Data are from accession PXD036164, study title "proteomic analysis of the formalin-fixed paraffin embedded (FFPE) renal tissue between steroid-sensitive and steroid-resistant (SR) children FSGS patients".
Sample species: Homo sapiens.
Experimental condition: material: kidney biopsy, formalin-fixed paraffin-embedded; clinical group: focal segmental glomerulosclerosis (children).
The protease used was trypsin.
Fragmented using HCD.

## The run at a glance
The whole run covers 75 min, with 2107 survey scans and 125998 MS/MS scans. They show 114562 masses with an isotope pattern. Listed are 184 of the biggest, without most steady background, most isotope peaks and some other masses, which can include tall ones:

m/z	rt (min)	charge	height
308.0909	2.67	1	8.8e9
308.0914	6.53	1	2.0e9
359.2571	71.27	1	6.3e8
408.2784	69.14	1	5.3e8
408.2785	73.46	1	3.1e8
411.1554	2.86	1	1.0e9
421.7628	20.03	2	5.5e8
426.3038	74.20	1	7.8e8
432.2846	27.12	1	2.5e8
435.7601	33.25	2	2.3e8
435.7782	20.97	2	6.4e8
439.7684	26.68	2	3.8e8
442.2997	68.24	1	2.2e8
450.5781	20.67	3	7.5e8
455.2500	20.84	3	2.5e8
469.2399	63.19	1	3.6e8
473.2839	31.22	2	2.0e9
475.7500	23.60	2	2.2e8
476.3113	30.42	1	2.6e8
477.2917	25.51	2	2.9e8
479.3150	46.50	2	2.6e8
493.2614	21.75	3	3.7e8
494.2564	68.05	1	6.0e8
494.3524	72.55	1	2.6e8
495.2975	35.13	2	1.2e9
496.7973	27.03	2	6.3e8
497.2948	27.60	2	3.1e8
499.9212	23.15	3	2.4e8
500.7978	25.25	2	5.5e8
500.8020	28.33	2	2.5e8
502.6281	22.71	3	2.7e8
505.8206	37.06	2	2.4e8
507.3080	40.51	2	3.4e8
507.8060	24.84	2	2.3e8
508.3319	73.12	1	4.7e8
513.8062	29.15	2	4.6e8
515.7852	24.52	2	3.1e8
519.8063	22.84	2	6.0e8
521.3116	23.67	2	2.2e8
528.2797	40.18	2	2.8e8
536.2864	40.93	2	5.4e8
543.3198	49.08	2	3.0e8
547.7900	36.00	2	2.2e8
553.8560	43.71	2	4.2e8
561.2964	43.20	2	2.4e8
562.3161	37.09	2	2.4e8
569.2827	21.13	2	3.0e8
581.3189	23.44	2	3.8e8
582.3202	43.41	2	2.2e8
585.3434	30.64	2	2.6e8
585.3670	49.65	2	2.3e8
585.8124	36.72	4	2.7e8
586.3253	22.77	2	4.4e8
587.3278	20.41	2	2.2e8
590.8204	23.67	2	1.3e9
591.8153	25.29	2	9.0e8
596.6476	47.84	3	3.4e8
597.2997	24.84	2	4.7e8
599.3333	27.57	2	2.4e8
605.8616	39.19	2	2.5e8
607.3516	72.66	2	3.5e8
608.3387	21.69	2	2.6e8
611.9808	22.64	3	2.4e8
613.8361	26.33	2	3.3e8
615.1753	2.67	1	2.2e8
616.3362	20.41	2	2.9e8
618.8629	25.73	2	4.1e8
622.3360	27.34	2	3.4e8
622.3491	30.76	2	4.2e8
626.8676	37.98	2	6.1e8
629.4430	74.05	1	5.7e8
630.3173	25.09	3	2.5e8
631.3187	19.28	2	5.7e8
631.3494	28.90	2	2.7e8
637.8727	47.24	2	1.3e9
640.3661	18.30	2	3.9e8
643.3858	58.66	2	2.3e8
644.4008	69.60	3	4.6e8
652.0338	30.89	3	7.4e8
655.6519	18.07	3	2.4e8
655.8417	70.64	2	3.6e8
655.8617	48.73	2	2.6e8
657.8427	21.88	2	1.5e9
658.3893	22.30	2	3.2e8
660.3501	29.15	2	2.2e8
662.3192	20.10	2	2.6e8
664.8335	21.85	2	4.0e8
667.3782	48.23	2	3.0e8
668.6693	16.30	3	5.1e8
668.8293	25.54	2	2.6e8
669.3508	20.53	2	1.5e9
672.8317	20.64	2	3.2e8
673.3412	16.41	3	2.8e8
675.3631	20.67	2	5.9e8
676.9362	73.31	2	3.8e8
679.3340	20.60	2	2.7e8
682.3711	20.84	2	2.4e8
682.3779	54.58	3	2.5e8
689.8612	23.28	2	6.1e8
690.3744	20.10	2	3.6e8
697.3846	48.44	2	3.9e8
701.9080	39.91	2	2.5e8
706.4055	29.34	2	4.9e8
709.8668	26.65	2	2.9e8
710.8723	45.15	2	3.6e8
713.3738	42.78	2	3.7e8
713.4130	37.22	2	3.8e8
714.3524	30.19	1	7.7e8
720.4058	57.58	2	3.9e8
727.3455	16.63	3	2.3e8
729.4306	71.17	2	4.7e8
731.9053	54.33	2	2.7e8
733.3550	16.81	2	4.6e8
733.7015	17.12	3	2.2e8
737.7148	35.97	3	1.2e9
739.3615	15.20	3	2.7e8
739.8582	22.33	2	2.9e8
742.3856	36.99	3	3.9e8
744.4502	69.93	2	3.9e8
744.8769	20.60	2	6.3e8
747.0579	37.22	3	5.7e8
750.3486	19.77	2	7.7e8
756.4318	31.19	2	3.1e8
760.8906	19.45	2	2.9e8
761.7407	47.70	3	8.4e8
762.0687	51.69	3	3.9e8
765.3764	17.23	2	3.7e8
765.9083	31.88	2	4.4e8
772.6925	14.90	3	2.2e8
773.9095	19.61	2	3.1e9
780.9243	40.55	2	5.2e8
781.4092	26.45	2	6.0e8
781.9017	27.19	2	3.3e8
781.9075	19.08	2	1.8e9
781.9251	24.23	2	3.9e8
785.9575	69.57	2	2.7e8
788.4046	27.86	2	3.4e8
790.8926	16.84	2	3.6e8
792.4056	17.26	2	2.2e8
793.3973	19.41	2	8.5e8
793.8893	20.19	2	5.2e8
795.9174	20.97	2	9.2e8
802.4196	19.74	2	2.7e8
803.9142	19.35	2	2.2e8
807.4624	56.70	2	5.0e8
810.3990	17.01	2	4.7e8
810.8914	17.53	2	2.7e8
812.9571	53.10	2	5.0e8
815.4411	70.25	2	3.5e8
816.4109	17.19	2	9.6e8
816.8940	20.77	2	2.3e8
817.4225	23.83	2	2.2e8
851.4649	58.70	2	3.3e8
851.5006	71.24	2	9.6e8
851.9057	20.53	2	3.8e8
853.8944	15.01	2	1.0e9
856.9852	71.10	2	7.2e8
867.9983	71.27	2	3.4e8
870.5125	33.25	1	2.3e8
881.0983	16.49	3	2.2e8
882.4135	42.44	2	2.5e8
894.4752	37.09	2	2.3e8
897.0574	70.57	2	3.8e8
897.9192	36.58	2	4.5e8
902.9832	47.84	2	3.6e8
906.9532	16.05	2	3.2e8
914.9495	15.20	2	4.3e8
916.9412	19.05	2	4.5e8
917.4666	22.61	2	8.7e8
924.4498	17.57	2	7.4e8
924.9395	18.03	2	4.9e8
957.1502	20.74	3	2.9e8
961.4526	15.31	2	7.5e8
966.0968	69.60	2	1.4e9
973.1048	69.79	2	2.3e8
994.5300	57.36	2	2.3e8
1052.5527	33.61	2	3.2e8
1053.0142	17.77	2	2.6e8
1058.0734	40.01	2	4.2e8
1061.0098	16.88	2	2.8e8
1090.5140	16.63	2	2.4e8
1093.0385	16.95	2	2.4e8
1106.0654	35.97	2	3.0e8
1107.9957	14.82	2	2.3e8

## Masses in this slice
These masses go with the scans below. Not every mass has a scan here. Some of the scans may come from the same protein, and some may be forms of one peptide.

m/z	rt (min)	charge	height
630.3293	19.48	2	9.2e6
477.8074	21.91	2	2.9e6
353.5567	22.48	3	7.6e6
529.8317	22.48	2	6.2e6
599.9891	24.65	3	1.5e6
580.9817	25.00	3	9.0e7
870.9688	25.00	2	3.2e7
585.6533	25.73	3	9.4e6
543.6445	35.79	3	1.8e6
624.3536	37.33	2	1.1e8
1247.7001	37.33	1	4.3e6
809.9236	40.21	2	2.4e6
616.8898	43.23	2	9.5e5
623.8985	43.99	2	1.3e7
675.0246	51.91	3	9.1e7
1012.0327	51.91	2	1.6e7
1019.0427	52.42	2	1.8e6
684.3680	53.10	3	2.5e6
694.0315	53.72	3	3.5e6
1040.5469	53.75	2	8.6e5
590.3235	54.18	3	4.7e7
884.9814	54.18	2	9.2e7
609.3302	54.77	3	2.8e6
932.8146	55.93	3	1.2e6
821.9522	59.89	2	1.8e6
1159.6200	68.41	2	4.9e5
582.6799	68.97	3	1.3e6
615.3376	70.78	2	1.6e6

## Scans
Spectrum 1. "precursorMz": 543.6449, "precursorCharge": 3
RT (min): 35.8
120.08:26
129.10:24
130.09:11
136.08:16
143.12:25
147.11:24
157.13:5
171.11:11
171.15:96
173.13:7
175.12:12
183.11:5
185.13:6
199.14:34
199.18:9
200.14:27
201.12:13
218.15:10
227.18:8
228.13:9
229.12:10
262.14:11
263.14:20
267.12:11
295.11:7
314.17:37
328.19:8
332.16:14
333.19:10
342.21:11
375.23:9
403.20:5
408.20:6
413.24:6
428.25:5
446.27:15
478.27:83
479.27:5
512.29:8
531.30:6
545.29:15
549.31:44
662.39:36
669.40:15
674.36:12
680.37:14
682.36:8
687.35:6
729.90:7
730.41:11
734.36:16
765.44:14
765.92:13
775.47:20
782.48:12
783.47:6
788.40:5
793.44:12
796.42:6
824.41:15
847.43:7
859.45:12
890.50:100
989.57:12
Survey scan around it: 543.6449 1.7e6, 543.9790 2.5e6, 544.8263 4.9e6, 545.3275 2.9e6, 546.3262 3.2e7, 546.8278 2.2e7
Annotated peaks:
147.11  y1
262.14  y2
375.23  y3
734.36  y6
847.43  y7
729.90  y12^2
171.11  b2
428.25  b4
669.40  b6
782.48  b7
129.10  y1-18
130.09  y1-17
765.44  b7-17
143.12  a2
Best match: VADK(me)IQLINNMLDK
Assignment confidence: likely, 70%
Next best: VAD(me)KIQLINNMLDK, long shot, 20%
Same sequence; the site is what is uncertain.

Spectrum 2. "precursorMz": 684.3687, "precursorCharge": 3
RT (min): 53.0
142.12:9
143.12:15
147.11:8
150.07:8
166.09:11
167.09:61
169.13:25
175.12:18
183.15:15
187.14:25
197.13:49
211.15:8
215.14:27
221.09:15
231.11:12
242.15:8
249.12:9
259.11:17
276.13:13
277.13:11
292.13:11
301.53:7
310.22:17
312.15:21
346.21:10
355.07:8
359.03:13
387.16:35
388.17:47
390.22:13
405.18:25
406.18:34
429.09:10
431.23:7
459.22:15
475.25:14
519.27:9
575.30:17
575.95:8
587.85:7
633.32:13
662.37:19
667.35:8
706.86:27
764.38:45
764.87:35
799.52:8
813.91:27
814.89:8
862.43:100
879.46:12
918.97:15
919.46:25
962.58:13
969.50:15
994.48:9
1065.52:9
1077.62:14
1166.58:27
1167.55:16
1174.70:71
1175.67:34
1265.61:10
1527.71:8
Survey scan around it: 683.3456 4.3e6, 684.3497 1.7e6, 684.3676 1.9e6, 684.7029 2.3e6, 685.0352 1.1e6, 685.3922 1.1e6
Annotated peaks:
346.21  y3
475.25  y4
879.46  y7
994.48  y8
1065.52  y9
1166.58  y10
633.32  y11^2
706.86  y12^2
1527.71  y13
764.38  y13^2
813.91  y14^2
862.43  y15^2
918.97  y16^2
969.50  y17^2
215.14  b2
143.12  y1-18
431.23  y7-18^2
197.13  b2-18
310.22  b3-18
187.14  a2
312.15  int PVD
459.22  int PVDF
919.46  y16^2 M+1
Best match: ITLPVDFVTADK(me)FDENAK(me)
Assignment confidence: toss-up, 50%
Next best: ITLPVDFVTADKFD(me)ENAK(me), long shot, 15%; ITLPVDFVTADK(me)FDE(me)NAK, long shot, 15%; other, long shot, 20%
Same sequence; the site is what is uncertain.

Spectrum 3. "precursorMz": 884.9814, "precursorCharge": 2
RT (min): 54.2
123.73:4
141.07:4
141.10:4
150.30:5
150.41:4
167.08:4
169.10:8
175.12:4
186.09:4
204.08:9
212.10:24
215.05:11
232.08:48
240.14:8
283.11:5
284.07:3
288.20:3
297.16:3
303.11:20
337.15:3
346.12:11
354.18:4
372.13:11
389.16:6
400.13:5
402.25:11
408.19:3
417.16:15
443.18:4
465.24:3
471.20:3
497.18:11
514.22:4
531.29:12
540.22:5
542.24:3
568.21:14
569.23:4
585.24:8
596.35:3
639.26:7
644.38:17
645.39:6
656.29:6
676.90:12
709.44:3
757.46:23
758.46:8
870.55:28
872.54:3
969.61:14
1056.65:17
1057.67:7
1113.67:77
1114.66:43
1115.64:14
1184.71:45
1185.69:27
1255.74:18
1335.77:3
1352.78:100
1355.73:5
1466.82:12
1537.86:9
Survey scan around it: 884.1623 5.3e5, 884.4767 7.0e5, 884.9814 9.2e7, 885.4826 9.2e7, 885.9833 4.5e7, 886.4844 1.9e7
Annotated peaks:
175.12  y1
288.20  y2
402.25  y3
531.29  y4
644.38  y5
757.46  y6
870.55  y7
969.61  y8
1056.65  y9
1113.67  y10
1184.71  y11
1255.74  y12
676.90  y13^2
1537.86  y15
232.08  b2
303.11  b3
417.16  b4
514.22  b5
585.24  b6
656.29  b7
1335.77  y13-17
400.13  b4-17
497.18  b5-17
568.21  b6-17
639.26  b7-17
204.08  a2
389.16  a4
141.10  int PA-28
169.10  int PA
186.09  int AN
212.10  int NP
240.14  int PAA
297.16  int PAAG
346.12  int C(cam)AN
354.18  int ANPA
Best match: AC(cam)ANPAAGSVILLENLR
Assignment confidence: near certain, 99%

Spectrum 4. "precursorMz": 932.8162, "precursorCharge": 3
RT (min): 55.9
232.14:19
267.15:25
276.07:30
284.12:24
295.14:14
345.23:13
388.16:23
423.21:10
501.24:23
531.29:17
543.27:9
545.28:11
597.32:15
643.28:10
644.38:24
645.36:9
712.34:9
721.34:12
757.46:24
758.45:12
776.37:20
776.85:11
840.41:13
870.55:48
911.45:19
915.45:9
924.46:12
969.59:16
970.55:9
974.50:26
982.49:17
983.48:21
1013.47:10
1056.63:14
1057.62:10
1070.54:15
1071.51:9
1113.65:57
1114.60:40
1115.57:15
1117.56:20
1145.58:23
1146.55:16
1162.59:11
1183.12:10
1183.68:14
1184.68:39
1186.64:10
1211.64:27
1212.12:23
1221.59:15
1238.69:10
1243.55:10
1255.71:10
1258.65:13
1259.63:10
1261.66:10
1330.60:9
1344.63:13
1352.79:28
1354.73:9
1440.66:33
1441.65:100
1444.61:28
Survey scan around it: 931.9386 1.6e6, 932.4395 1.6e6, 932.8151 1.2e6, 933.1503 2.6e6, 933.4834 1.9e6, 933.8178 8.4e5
Annotated peaks:
531.29  y4
644.38  y5
757.46  y6
870.55  y7
1056.63  y9
1113.65  y10
1184.68  y11
1352.79  y13
1183.12  y22^2
1211.64  y23^2
276.07  b2
1330.60  b12
1444.61  b13
1238.69  y12-17
284.12  int GPE
597.32  int PEVEK(me)
Best match: DC(cam)VGPEVEK(me)AC(cam)ANPAAGSVILLENLR
Assignment confidence: long shot, 20%
Next best: DC(cam)VGPE(me)VEKAC(cam)ANPAAGSVILLENLR, long shot, 10%; DC(cam)VGPEVE(me)KAC(cam)ANPAAGSVILLENLR, long shot, 10%; other, toss-up, 60%
Same sequence; the site is what is uncertain.

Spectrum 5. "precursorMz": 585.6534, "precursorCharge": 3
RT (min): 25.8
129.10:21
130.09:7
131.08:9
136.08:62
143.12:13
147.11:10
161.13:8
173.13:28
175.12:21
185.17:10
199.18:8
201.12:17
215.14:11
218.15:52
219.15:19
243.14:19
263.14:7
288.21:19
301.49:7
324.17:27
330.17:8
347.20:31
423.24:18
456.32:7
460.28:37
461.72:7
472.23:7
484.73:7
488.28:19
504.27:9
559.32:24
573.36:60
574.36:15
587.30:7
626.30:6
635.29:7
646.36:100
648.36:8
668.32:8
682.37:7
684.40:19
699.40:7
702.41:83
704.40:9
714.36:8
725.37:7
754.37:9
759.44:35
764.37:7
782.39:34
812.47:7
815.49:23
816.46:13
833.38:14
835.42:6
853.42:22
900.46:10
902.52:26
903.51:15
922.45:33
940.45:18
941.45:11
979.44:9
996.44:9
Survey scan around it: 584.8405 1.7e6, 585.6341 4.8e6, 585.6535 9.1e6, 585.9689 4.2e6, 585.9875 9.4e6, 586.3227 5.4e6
Annotated peaks:
161.13  y1
218.15  y2
347.20  y3
460.28  y4
573.36  y5
702.41  y6
815.49  y7
902.52  y8
324.17  b3
423.24  b4
725.37  b8
782.39  b9
853.42  b10
940.45  b11
143.12  y1-18
201.12  y2-17
330.17  y3-17
684.40  y6-18
764.37  b9-18
835.42  b10-18
922.45  b11-18
461.72  b11-18^2
215.14  int LE-28
243.14  int LE
Best match: VSHVSTGGGASLELLEGK(me)
Assignment confidence: likely, 65%
Next best: VSHVSTGGGASLELLE(me)GK, long shot, 5%; other, long shot, 30%
Same sequence; the site is what is uncertain.

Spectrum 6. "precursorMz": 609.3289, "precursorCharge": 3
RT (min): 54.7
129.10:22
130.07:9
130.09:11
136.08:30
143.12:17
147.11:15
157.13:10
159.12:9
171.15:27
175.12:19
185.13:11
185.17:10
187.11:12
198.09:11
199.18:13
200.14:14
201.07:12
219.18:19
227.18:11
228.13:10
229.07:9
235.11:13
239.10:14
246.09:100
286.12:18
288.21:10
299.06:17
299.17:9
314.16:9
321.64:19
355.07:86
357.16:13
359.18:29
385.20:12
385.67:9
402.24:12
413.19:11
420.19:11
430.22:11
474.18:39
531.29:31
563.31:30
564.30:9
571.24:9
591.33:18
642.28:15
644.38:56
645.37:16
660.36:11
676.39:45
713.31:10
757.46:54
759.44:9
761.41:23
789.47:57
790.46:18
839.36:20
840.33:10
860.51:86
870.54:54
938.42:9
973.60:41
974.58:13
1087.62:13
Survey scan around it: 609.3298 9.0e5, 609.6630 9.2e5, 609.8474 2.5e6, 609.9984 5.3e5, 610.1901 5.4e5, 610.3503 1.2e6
Compared with scan 3, the neutral mass is about 57.02 Da heavier. The peaks in common include scan 3's y1, y2, y3, y4, y5, y6 and y7. Shifted by that mass: scan 3's b4 to 474.18, b5 to 571.24, b7 to 713.31.
Annotated peaks:
175.12  y1
288.21  y2
402.24  y3
531.29  y4
644.38  y5
757.46  y6
870.54  y7
474.18  b4
571.24  b5
642.28  b6
713.31  b7
839.36  b9-18
840.33  b9-17
938.42  b10-18
Best match: (cam)-AC(cam)ANPAAGSVILLENLR
Assignment confidence: likely, 70%
Next best: other, long shot, 30%

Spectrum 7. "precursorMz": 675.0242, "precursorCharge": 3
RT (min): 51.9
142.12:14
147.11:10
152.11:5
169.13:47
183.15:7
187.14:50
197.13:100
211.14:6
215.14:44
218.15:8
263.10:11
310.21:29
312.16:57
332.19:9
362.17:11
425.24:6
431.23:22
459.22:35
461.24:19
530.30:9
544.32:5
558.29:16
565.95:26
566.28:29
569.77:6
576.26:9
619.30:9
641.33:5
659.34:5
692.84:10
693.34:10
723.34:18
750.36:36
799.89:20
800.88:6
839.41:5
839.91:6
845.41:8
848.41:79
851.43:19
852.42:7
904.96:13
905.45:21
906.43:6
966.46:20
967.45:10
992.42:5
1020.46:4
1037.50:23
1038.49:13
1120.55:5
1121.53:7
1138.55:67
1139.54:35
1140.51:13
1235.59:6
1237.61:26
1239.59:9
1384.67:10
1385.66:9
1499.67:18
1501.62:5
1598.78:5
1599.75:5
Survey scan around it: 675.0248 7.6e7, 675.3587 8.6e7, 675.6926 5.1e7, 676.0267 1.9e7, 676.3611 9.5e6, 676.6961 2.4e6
Annotated peaks:
147.11  y1
218.15  y2
332.19  y3
461.24  y4
576.26  y5
723.34  y6
362.17  y6^2
851.43  y7
966.46  y8
1037.50  y9
1138.55  y10
569.77  y10^2
1237.61  y11
619.30  y11^2
1384.67  y12
692.84  y12^2
750.36  y13^2
1598.78  y14
799.89  y14^2
848.41  y15^2
904.96  y16^2
215.14  b2
1020.46  y9-17
1121.53  y10-17
839.41  y15-18^2
839.91  y15-17^2
197.13  b2-18
310.21  b3-18
187.14  a2
183.15  int LP-28
211.14  int LP
263.10  int DF
312.16  int PVD
425.24  int LPVD
459.22  int PVDF
558.29  int PVDFV
693.34  y12^2 M+1
905.45  y16^2 M+1
Best match: ITLPVDFVTADKFDENAK
Assignment confidence: near certain, 99%

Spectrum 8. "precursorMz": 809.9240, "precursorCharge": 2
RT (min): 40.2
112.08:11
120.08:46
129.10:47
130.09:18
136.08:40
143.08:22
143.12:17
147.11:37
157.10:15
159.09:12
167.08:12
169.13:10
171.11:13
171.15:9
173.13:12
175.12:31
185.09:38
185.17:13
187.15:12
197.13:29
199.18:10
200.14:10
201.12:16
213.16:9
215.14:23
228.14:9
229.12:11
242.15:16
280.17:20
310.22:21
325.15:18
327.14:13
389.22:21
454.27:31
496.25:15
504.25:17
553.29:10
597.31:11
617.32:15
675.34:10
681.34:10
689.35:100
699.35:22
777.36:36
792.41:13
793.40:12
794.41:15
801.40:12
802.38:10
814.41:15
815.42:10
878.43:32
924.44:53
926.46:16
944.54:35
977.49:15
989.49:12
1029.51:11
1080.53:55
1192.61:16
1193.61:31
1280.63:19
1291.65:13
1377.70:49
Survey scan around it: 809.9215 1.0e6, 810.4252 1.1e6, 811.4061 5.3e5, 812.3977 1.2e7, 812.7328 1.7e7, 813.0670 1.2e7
Annotated peaks:
147.11  y1
389.22  y4
504.25  y5
777.36  y7
924.44  y8
1080.53  y9
1193.61  y10
597.31  y10^2
1280.63  y11
1377.70  y12
689.35  y12^2
143.08  b2
242.15  b3
129.10  y1-18
130.09  y1-17
200.14  y2-18
201.12  y2-17
143.12  int AV-28
157.10  int PS-28
167.08  int PS-18
169.13  int VP-28
171.11  int AV
185.09  int PS
197.13  int VP
229.12  int LD
454.27  int PSIK(fo)
120.08  imm. F
Best match: AAVPSIK(fo)FC(cam)LDNGAK
Assignment confidence: very likely, 90%

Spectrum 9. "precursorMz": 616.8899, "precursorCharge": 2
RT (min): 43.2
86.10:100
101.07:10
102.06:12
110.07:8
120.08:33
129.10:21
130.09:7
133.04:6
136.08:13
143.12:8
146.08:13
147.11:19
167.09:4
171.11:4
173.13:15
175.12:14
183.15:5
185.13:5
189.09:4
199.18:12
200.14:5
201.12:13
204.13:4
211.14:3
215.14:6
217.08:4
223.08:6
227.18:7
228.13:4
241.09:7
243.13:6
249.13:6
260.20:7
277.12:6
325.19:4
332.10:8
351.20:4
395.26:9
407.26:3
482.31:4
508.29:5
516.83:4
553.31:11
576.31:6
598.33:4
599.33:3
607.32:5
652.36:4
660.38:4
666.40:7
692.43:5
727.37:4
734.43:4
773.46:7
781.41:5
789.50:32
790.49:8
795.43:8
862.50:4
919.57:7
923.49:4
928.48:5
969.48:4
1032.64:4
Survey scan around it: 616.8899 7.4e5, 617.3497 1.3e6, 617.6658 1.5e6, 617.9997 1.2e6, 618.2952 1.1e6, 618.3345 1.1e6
Annotated peaks:
147.11  y1
260.20  y2
407.26  y3
734.43  y6
919.57  y8
1032.64  y9
516.83  y9^2
201.12  b2
129.10  y1-18
130.09  y1-17
482.31  b5-17
173.13  a2
86.10  imm. L/I
120.08  imm. F
Best match: SLLGKDVLFLK
Assignment confidence: near certain, 99%
Apparently also in the isolation window: VRPAELEQFESTIGFK [z=3] - y3 351.20, b5 553.31, y6 652.36, b6 666.40, y7 781.41, b8 923.49, y8 928.48

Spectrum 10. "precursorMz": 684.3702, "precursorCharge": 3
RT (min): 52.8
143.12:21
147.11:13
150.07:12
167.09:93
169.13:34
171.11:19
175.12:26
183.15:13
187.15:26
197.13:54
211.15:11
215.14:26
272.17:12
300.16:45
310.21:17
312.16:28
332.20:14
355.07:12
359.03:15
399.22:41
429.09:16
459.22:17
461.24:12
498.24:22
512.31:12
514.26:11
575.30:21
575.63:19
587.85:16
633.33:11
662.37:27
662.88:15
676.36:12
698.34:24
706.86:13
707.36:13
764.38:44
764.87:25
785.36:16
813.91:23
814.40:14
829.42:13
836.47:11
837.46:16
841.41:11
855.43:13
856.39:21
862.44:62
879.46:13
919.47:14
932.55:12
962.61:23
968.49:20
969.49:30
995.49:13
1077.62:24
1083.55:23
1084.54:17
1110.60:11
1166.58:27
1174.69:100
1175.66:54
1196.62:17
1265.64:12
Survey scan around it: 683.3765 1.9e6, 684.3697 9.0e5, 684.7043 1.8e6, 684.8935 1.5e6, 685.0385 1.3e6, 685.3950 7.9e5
Annotated peaks: -
Best match: no peptide assigned

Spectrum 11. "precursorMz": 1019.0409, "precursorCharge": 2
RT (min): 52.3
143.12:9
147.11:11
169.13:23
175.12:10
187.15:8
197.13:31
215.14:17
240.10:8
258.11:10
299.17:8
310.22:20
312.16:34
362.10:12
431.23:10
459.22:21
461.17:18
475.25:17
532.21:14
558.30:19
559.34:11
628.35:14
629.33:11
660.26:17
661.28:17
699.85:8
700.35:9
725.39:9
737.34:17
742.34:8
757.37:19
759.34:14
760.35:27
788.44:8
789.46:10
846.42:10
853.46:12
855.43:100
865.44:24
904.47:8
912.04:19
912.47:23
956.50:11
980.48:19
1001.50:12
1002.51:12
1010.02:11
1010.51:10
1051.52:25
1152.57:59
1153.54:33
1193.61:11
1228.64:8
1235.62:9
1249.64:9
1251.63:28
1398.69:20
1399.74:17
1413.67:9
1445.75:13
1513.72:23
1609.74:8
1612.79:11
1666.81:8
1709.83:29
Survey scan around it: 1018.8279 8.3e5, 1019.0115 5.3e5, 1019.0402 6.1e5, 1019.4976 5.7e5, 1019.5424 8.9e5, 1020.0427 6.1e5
Relative to scan 7, the neutral mass is about 14.02 Da heavier. Shared peaks include that scan's b2 and y1. Shifted by that mass: that scan's y4 to 475.25, y6 to 737.34, y7 to 865.44, y8 to 980.48, y9 to 1051.52.
Annotated peaks:
147.11  y1
475.25  y4
737.34  y6
865.44  y7
980.48  y8
1051.52  y9
1152.57  y10
1251.63  y11
1398.69  y12
699.85  y12^2
1513.72  y13
757.37  y13^2
1612.79  y14
1709.83  y15
855.43  y15^2
215.14  b2
846.42  y15-18^2
197.13  b2-18
310.22  b3-18
187.15  a2
1010.02  precursor-18^2
1010.51  precursor-17^2
240.10  int E(me)N-18
258.11  int E(me)N
312.16  int PVD
459.22  int PVDF
558.30  int PVDFV
700.35  y12^2 M+1
Best match: ITLPVDFVTADKFDE(me)NAK
Assignment confidence: likely, 75%
Next best: ITLPVDFVTADKFDENAK(me), long shot, 10%; other, long shot, 15%
Same sequence; the site is what is uncertain.

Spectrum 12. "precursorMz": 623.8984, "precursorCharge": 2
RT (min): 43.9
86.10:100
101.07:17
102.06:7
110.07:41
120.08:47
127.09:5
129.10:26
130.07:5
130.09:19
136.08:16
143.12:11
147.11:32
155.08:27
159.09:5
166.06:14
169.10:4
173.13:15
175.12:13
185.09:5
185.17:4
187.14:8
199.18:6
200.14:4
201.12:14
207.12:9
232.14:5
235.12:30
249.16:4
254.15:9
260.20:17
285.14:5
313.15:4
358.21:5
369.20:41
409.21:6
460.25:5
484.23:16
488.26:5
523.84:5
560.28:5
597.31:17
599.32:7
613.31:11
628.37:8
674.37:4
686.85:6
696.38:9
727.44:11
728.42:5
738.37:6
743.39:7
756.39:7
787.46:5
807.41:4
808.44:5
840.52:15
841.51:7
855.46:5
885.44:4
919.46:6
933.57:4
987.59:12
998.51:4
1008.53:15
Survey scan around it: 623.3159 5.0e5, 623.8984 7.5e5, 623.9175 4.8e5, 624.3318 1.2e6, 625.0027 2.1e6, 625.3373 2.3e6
Against scan 9, this peptide measures about 14.02 Da heavier. The peaks in common include scan 9's b2, y1 and y2. Moved by the same mass, divided by the ion's charge: that scan's y8 to 933.57, y9^2 to 523.84.
Annotated peaks:
147.11  y1
260.20  y2
933.57  y8
523.84  y9^2
201.12  b2
628.37  b6
727.44  b7
840.52  b8
987.59  b9
129.10  y1-18
130.09  y1-17
173.13  a2
86.10  imm. L/I
120.08  imm. F
Best match: SLLGK(me)DVLFLK
Assignment confidence: likely, 70%
Next best: SLLGKD(me)VLFLK, long shot, 20%
Same sequence; the site is what is uncertain.

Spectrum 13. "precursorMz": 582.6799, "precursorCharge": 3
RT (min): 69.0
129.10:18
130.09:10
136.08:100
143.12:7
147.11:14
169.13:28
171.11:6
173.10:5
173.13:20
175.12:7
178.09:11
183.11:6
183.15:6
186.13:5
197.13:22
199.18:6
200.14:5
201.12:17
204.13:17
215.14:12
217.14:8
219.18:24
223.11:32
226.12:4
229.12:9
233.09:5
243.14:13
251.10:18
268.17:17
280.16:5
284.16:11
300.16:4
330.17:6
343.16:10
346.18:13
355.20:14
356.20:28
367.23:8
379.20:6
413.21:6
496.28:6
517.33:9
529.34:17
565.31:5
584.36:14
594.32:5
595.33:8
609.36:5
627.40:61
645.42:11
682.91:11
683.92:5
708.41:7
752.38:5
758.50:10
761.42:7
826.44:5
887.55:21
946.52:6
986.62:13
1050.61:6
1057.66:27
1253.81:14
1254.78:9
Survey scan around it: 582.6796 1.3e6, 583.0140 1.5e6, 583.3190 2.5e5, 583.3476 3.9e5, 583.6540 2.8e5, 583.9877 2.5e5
Annotated peaks:
147.11  y1
204.13  y2
517.33  y5
645.42  y6
758.50  y7
887.55  y8
986.62  y9
1057.66  y10
529.34  y10^2
1253.81  y12
627.40  y12^2
251.10  b2
129.10  y1-18
130.09  y1-17
186.13  y2-18
682.91  y13-18^2
233.09  b2-18
346.18  b3-18
223.11  a2
143.12  int VA-28
169.13  int PV-28
171.11  int VA
173.13  int SL-28
183.11  int SL-18
197.13  int PV
201.12  int SL
215.14  int LE-28
229.12  int VE
243.14  int LE
300.16  int AVE
367.23  int PVAV
609.36  int PVAVEL
136.08  imm. Y
Best match: YSLEPVAVELKSLLGK
Assignment confidence: near certain, 99%

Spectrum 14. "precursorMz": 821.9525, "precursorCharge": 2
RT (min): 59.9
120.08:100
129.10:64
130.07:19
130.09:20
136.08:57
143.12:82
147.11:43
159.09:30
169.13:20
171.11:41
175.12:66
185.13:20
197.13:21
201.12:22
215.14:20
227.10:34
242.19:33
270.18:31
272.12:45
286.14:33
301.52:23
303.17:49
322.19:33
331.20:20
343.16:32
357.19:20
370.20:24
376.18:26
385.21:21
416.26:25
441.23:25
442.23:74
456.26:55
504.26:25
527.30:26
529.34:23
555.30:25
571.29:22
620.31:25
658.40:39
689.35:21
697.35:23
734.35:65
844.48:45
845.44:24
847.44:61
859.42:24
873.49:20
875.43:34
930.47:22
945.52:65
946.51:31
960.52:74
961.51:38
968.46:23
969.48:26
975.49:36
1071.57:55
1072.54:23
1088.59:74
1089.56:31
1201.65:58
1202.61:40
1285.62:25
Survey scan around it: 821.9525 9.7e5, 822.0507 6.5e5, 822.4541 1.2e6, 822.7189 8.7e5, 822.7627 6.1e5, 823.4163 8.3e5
Annotated peaks:
147.11  y1
620.31  y5
734.35  y6
847.44  y7
960.52  y8
1088.59  y9
1201.65  y10
171.11  b2
286.14  b3
442.23  b4
555.30  b5
129.10  y1-18
130.09  y1-17
1071.57  y9-17
143.12  a2
343.16  int ADK(fo)
385.21  int DK(fo)I
Best match: VADK(fo)IQLINNMLDK
Assignment confidence: very likely, 90%

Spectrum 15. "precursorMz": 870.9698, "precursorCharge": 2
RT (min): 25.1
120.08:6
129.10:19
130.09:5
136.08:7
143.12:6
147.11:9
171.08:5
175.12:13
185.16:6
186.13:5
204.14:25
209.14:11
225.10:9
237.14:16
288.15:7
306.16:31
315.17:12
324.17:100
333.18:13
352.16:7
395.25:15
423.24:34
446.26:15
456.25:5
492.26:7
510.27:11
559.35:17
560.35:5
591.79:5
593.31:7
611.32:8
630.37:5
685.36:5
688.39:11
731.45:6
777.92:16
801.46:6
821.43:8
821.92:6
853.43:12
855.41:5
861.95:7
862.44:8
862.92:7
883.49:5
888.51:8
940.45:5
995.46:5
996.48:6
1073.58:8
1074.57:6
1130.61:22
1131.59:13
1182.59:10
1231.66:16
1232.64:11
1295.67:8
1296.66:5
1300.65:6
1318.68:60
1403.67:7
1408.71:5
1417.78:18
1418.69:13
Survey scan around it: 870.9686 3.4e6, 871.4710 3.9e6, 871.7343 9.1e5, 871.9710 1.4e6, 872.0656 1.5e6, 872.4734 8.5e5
Annotated peaks:
147.11  y1
204.14  y2
333.18  y3
446.26  y4
559.35  y5
688.39  y6
801.46  y7
888.51  y8
1073.58  y11
1130.61  y12
1231.66  y13
1318.68  y14
1417.78  y15
777.92  y16^2
821.43  y17^2
324.17  b3
423.24  b4
510.27  b5
611.32  b6
853.43  b10
940.45  b11
1182.59  b13
591.79  b13^2
1295.67  b14
129.10  y1-18
130.09  y1-17
186.13  y2-18
315.17  y3-18
1300.65  y14-18
306.16  b3-18
492.26  b5-18
593.31  b6-18
861.95  precursor-18^2
862.44  precursor-17^2
209.14  int HV-28
225.10  int SH
237.14  int HV
Best match: VSHVSTGGGASLELLEGK
Assignment confidence: near certain, 99%

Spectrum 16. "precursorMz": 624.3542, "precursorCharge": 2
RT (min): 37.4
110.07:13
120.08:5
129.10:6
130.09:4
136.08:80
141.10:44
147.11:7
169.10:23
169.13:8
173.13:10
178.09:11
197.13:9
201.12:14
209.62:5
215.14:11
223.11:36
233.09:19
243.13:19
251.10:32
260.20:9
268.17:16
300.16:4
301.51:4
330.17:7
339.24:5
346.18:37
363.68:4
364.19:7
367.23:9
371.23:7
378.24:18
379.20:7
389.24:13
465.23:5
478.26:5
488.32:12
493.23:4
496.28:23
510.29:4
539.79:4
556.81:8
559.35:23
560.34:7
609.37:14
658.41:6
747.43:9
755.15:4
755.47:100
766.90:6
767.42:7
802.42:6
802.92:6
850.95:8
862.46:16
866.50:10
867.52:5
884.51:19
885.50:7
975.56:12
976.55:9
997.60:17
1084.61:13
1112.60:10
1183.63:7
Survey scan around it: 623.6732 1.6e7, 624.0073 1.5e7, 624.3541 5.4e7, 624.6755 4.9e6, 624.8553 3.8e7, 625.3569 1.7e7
Compared with scan 13, the neutral mass is about 498.32 Da lighter. Shared peaks include scan 13's b2 and y1. Shifted by that mass, divided by the ion's charge: scan 13's y12 to 755.47 (y7 here), y12^2 to 378.24 (y7^2 here).
Annotated peaks:
147.11  y1
260.20  y2
389.24  y3
488.32  y4
559.35  y5
658.41  y6
755.47  y7
378.24  y7^2
884.51  y8
997.60  y9
1084.61  y10
251.10  b2
364.19  b3
493.23  b4
129.10  y1-18
130.09  y1-17
371.23  y3-18
866.50  y8-18
233.09  b2-18
346.18  b3-18
223.11  a2
465.23  a4
169.13  int PV-28
173.13  int SL-28
197.13  int PV
201.12  int SL
215.14  int LE-28
243.13  int LE
268.17  int PVA
300.16  int AVE
330.17  int SLE
367.23  int PVAV
496.28  int PVAVE
136.08  imm. Y
Best match: YSLEPVAVELK
Assignment confidence: near certain, 99%

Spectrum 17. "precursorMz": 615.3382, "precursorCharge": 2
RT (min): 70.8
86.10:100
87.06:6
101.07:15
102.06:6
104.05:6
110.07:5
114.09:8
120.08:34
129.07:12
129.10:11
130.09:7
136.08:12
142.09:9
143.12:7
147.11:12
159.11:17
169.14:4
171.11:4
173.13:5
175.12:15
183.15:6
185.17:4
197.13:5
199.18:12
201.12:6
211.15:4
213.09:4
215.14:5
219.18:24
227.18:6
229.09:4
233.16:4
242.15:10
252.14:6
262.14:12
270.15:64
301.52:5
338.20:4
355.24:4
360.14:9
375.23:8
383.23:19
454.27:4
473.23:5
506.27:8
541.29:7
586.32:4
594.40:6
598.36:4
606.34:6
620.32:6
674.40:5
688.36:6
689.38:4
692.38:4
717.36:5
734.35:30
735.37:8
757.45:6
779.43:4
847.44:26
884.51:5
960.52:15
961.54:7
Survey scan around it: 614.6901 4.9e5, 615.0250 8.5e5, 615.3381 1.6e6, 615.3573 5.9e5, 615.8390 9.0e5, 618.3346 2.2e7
Against scan 14, the neutral mass is about 413.23 Da lighter. Recurring here: that scan's y1, y5, y6, y7 and y8.
Annotated peaks:
147.11  y1
262.14  y2
375.23  y3
506.27  y4
620.32  y5
734.35  y6
847.44  y7
960.52  y8
142.09  b1
270.15  b2
383.23  b3
129.10  y1-18
130.09  y1-17
252.14  b2-18
114.09  a1
242.15  a2
355.24  a3
606.34  precursor-18^2
199.18  int LI-28
227.18  int LI
86.10  imm. L/I
87.06  imm. N
101.07  imm. Q
104.05  imm. M
Best match: (fo)-IQLINNMLDK
Assignment confidence: very likely, 85%
Next best: other, long shot, 15%

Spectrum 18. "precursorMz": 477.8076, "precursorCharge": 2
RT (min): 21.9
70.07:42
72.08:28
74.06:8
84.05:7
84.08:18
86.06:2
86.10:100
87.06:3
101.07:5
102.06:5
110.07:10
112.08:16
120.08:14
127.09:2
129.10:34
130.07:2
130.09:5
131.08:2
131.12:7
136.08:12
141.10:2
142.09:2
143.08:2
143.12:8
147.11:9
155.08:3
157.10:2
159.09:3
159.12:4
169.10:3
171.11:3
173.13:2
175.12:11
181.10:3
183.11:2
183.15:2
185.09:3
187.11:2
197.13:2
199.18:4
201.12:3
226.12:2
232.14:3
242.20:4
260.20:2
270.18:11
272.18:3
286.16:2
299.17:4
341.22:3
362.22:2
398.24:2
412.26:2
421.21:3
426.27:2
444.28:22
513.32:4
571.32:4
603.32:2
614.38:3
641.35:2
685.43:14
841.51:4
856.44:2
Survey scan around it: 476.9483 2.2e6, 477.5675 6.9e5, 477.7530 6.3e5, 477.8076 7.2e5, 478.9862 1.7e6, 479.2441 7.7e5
Annotated peaks:
147.11  y1
260.20  y2
444.28  y4
272.18  y5^2
614.38  y6
685.43  y7
841.51  y8
270.18  b2
341.22  b3
412.26  b4
129.10  y1-18
130.09  y1-17
426.27  y4-18
143.08  int AA
143.12  int AV-28
157.10  int PS-28
171.11  int AV
173.13  int SI-28
183.11  int SI-18
185.09  int PS
197.13  int VP
201.12  int SI
299.17  int K(fo)AA
70.07  imm. P
72.08  imm. V
84.08  imm. K-17
86.10  imm. L/I
Best match: IK(fo)AAVPSIK
Assignment confidence: toss-up, 60%
Next best: (fo)-IKAAVPSIK, long shot, 30%
Same sequence; the site is what is uncertain.

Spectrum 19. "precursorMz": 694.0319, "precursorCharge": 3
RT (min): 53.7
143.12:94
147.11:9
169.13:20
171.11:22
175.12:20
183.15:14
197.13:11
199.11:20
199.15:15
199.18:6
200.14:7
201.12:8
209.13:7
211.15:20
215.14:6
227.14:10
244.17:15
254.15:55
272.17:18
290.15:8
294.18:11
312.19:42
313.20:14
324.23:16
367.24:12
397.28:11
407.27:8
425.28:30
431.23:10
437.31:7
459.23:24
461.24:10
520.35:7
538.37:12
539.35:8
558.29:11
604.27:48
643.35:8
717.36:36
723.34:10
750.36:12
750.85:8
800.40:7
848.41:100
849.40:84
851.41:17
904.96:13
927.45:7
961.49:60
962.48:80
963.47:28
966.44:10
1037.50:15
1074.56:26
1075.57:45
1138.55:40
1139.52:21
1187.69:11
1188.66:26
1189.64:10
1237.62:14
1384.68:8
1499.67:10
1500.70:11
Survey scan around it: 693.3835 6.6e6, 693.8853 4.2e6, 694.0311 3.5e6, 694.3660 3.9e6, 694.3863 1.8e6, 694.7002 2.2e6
Relative to scan 7, this peptide measures about 57.02 Da heavier. Recurring here: that scan's y8, y9, y10, y11, y12, y13^2, y15^2 and y16^2. Shifted by that mass: that scan's b2 to 272.17.
Annotated peaks:
147.11  y1
461.24  y4
723.34  y6
966.44  y8
1037.50  y9
1138.55  y10
1237.62  y11
1384.68  y12
750.36  y13^2
848.41  y15^2
904.96  y16^2
171.11  b1
272.17  b2
200.14  y2-18
201.12  y2-17
254.15  b2-18
367.24  b3-18
143.12  a1
244.17  a2
459.23  int PVDF
558.29  int PVDFV
Best match: (cam)-ITLPVDFVTADKFDENAK
Assignment confidence: very likely, 85%
Next best: other, long shot, 15%

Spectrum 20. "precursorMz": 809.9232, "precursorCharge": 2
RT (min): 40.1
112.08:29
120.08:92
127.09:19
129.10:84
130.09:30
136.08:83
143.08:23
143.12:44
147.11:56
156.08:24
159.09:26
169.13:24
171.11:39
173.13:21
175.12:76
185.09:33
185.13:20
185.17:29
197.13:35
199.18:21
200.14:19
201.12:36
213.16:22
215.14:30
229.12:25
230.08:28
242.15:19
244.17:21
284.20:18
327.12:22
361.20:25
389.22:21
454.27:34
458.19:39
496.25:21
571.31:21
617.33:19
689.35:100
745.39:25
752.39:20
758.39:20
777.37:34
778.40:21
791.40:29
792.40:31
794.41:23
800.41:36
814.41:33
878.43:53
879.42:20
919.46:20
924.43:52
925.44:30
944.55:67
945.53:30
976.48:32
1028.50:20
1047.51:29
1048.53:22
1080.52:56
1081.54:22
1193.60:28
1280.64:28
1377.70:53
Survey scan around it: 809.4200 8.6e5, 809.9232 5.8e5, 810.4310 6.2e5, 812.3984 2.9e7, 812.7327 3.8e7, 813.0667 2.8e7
Same precursor as scan 8 and at about the same time. Shared peaks include that scan's y4, y7, y8, y9, y10, y11, y12 and y12^2.
Annotated peaks:
147.11  y1
389.22  y4
617.33  y6
777.37  y7
924.43  y8
1080.52  y9
1193.60  y10
1280.64  y11
1377.70  y12
689.35  y12^2
143.08  b2
242.15  b3
129.10  y1-18
130.09  y1-17
200.14  y2-18
201.12  y2-17
454.27  int PSIK(fo)
120.08  imm. F
Best match: AAVPSIK(fo)FC(cam)LDNGAK
Assignment confidence: very likely, 90%

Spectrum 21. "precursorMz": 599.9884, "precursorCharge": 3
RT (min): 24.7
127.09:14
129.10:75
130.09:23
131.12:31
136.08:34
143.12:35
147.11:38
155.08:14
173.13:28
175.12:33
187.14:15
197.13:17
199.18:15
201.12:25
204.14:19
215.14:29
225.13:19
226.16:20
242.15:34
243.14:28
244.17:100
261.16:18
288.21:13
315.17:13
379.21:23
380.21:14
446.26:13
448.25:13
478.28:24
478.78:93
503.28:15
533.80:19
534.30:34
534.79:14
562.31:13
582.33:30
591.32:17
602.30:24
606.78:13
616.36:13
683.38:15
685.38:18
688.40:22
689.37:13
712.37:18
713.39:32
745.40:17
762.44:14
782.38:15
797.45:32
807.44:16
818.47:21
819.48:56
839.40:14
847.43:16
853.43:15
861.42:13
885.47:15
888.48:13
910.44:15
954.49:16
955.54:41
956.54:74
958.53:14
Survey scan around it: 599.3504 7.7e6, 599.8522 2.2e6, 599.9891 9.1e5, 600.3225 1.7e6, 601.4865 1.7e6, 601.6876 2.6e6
Annotated peaks:
147.11  y1
204.14  y2
446.26  y4
688.40  y6
782.38  b8
839.40  b9
910.44  b10
129.10  y1-18
130.09  y1-17
315.17  y3-18
Best match: VSH(cam)VSTGGGASLELLEGK
Assignment confidence: long shot, 30%
Next best: (cam)-VSHVSTGGGASLELLEGK, long shot, 10%; other, toss-up, 60%
Same sequence; the site is what is uncertain.

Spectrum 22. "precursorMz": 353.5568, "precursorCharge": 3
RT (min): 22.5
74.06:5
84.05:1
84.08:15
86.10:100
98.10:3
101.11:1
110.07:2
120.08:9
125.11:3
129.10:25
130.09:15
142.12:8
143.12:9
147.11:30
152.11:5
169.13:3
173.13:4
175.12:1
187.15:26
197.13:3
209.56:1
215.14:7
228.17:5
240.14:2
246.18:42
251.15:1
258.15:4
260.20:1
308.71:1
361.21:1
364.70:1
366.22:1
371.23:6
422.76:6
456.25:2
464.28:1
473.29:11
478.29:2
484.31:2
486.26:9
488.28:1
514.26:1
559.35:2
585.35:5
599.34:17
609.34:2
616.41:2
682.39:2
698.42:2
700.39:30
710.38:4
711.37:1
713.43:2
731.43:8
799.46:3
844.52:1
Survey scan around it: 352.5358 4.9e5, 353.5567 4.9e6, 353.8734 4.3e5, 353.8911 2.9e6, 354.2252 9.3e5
Annotated peaks:
147.11  y1
74.06  y1^2
246.18  y2
361.21  y3
616.41  y5
308.71  y5^2
731.43  y6
366.22  y6^2
844.52  y7
422.76  y7^2
473.29  y8^2
215.14  b2
129.10  y1-18
130.09  y1-17
228.17  y2-18
713.43  y6-18
464.28  y8-18^2
197.13  b2-18
187.15  a2
258.15  int DK(me)
371.23  int LDK(me)
484.31  int LDK(me)L
486.26  int DK(me)LD
84.08  imm. K-17
86.10  imm. L/I
101.11  imm. K
Best match: LTLDK(me)LDVK
Assignment confidence: very likely, 85%
Next best: other, long shot, 15%

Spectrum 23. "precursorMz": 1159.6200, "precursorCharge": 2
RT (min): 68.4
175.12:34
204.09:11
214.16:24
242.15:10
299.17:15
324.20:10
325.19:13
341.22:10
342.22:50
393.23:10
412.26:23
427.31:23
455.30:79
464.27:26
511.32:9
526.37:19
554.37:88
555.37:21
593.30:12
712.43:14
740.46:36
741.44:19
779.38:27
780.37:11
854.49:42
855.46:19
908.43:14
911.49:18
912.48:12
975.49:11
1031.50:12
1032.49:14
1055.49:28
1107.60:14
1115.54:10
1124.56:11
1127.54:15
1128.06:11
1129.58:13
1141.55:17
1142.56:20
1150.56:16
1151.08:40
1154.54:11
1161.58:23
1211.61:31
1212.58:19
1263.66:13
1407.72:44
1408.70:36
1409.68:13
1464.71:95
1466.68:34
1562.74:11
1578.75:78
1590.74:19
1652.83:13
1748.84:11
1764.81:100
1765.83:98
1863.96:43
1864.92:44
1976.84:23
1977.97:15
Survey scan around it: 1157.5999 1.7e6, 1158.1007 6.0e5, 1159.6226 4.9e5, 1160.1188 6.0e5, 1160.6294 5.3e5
Annotated peaks:
175.12  y1
393.23  y3
464.27  y4
593.30  y5
779.38  y6
908.43  y7
1055.49  y8
1154.54  y9
1407.72  y12
1464.71  y13
1578.75  y14
214.16  b2
342.22  b3
455.30  b4
554.37  b5
740.46  b6
854.49  b7
324.20  b3-18
325.19  b3-17
526.37  a5
1151.08  precursor-17^2
242.15  int QI
341.22  int QIV
Best match: AK(me)QIVWNGPVGVFEWEAFAR
Assignment confidence: very likely, 85%
Next best: other, long shot, 15%

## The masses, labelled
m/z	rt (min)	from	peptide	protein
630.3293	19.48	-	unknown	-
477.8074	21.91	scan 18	IK(fo)AAVPSIK (site uncertain)	PGK1
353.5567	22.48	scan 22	LTLDK(me)LDVK	PGK1
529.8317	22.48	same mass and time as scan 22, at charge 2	LTLDK(me)LDVK	PGK1
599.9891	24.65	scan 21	VSH(cam)VSTGGGASLELLEGK (only a guess)	PGK1 (or a close relative), if the peptide is right
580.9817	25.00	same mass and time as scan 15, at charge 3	VSHVSTGGGASLELLEGK	PGK1 (or a close relative)
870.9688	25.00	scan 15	VSHVSTGGGASLELLEGK	PGK1 (or a close relative)
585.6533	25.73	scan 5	VSHVSTGGGASLELLEGK(me) (uncertain)	PGK1 (or a close relative), if the peptide is right
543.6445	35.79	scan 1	VADK(me)IQLINNMLDK (site uncertain)	PGK1
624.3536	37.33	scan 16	YSLEPVAVELK	PGK1
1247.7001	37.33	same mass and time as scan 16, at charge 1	YSLEPVAVELK	PGK1
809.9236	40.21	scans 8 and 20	AAVPSIK(fo)FC(cam)LDNGAK	PGK1
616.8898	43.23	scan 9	SLLGKDVLFLK	PGK1 (or a close relative)
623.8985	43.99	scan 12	SLLGK(me)DVLFLK (site uncertain)	PGK1 (or a close relative)
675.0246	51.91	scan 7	ITLPVDFVTADKFDENAK	PGK1
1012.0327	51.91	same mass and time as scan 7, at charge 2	ITLPVDFVTADKFDENAK	PGK1
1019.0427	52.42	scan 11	ITLPVDFVTADKFDE(me)NAK (site uncertain)	PGK1
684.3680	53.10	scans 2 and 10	ITLPVDFVTADK(me)FDENAK(me) (uncertain)	PGK1, if the peptide is right
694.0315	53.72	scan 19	(cam)-ITLPVDFVTADKFDENAK	PGK1
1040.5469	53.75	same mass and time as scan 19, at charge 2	(cam)-ITLPVDFVTADKFDENAK	PGK1
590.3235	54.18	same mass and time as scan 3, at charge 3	AC(cam)ANPAAGSVILLENLR	PGK1
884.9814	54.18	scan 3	AC(cam)ANPAAGSVILLENLR	PGK1
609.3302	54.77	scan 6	(cam)-AC(cam)ANPAAGSVILLENLR (uncertain)	PGK1, if the peptide is right
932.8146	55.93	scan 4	DC(cam)VGPEVEK(me)AC(cam)ANPAAGSVILLENLR (only a guess)	PGK1, if the peptide is right
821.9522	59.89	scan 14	VADK(fo)IQLINNMLDK	PGK1
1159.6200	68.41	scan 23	AK(me)QIVWNGPVGVFEWEAFAR	PGK1
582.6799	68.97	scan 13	YSLEPVAVELKSLLGK	PGK1
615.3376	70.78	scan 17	(fo)-IQLINNMLDK	PGK1

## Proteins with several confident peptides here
- Scans 1, 3, 7, 8, 9, 11, 12, 13, 14, 15, 16, 17, 18, 19, 20, 22 and 23: 12 peptides of Phosphoglycerate kinase 1 (PGK1, P00558). These scans cover residues 7-15, 40-56, 76-97, 107-123, 217-230, 280-297, 331-350 and 389-406 of its 417 residues. 2 of the peptides could also come from a close relative. Scans 2, 4, 5, 6 and 21 may belong here too.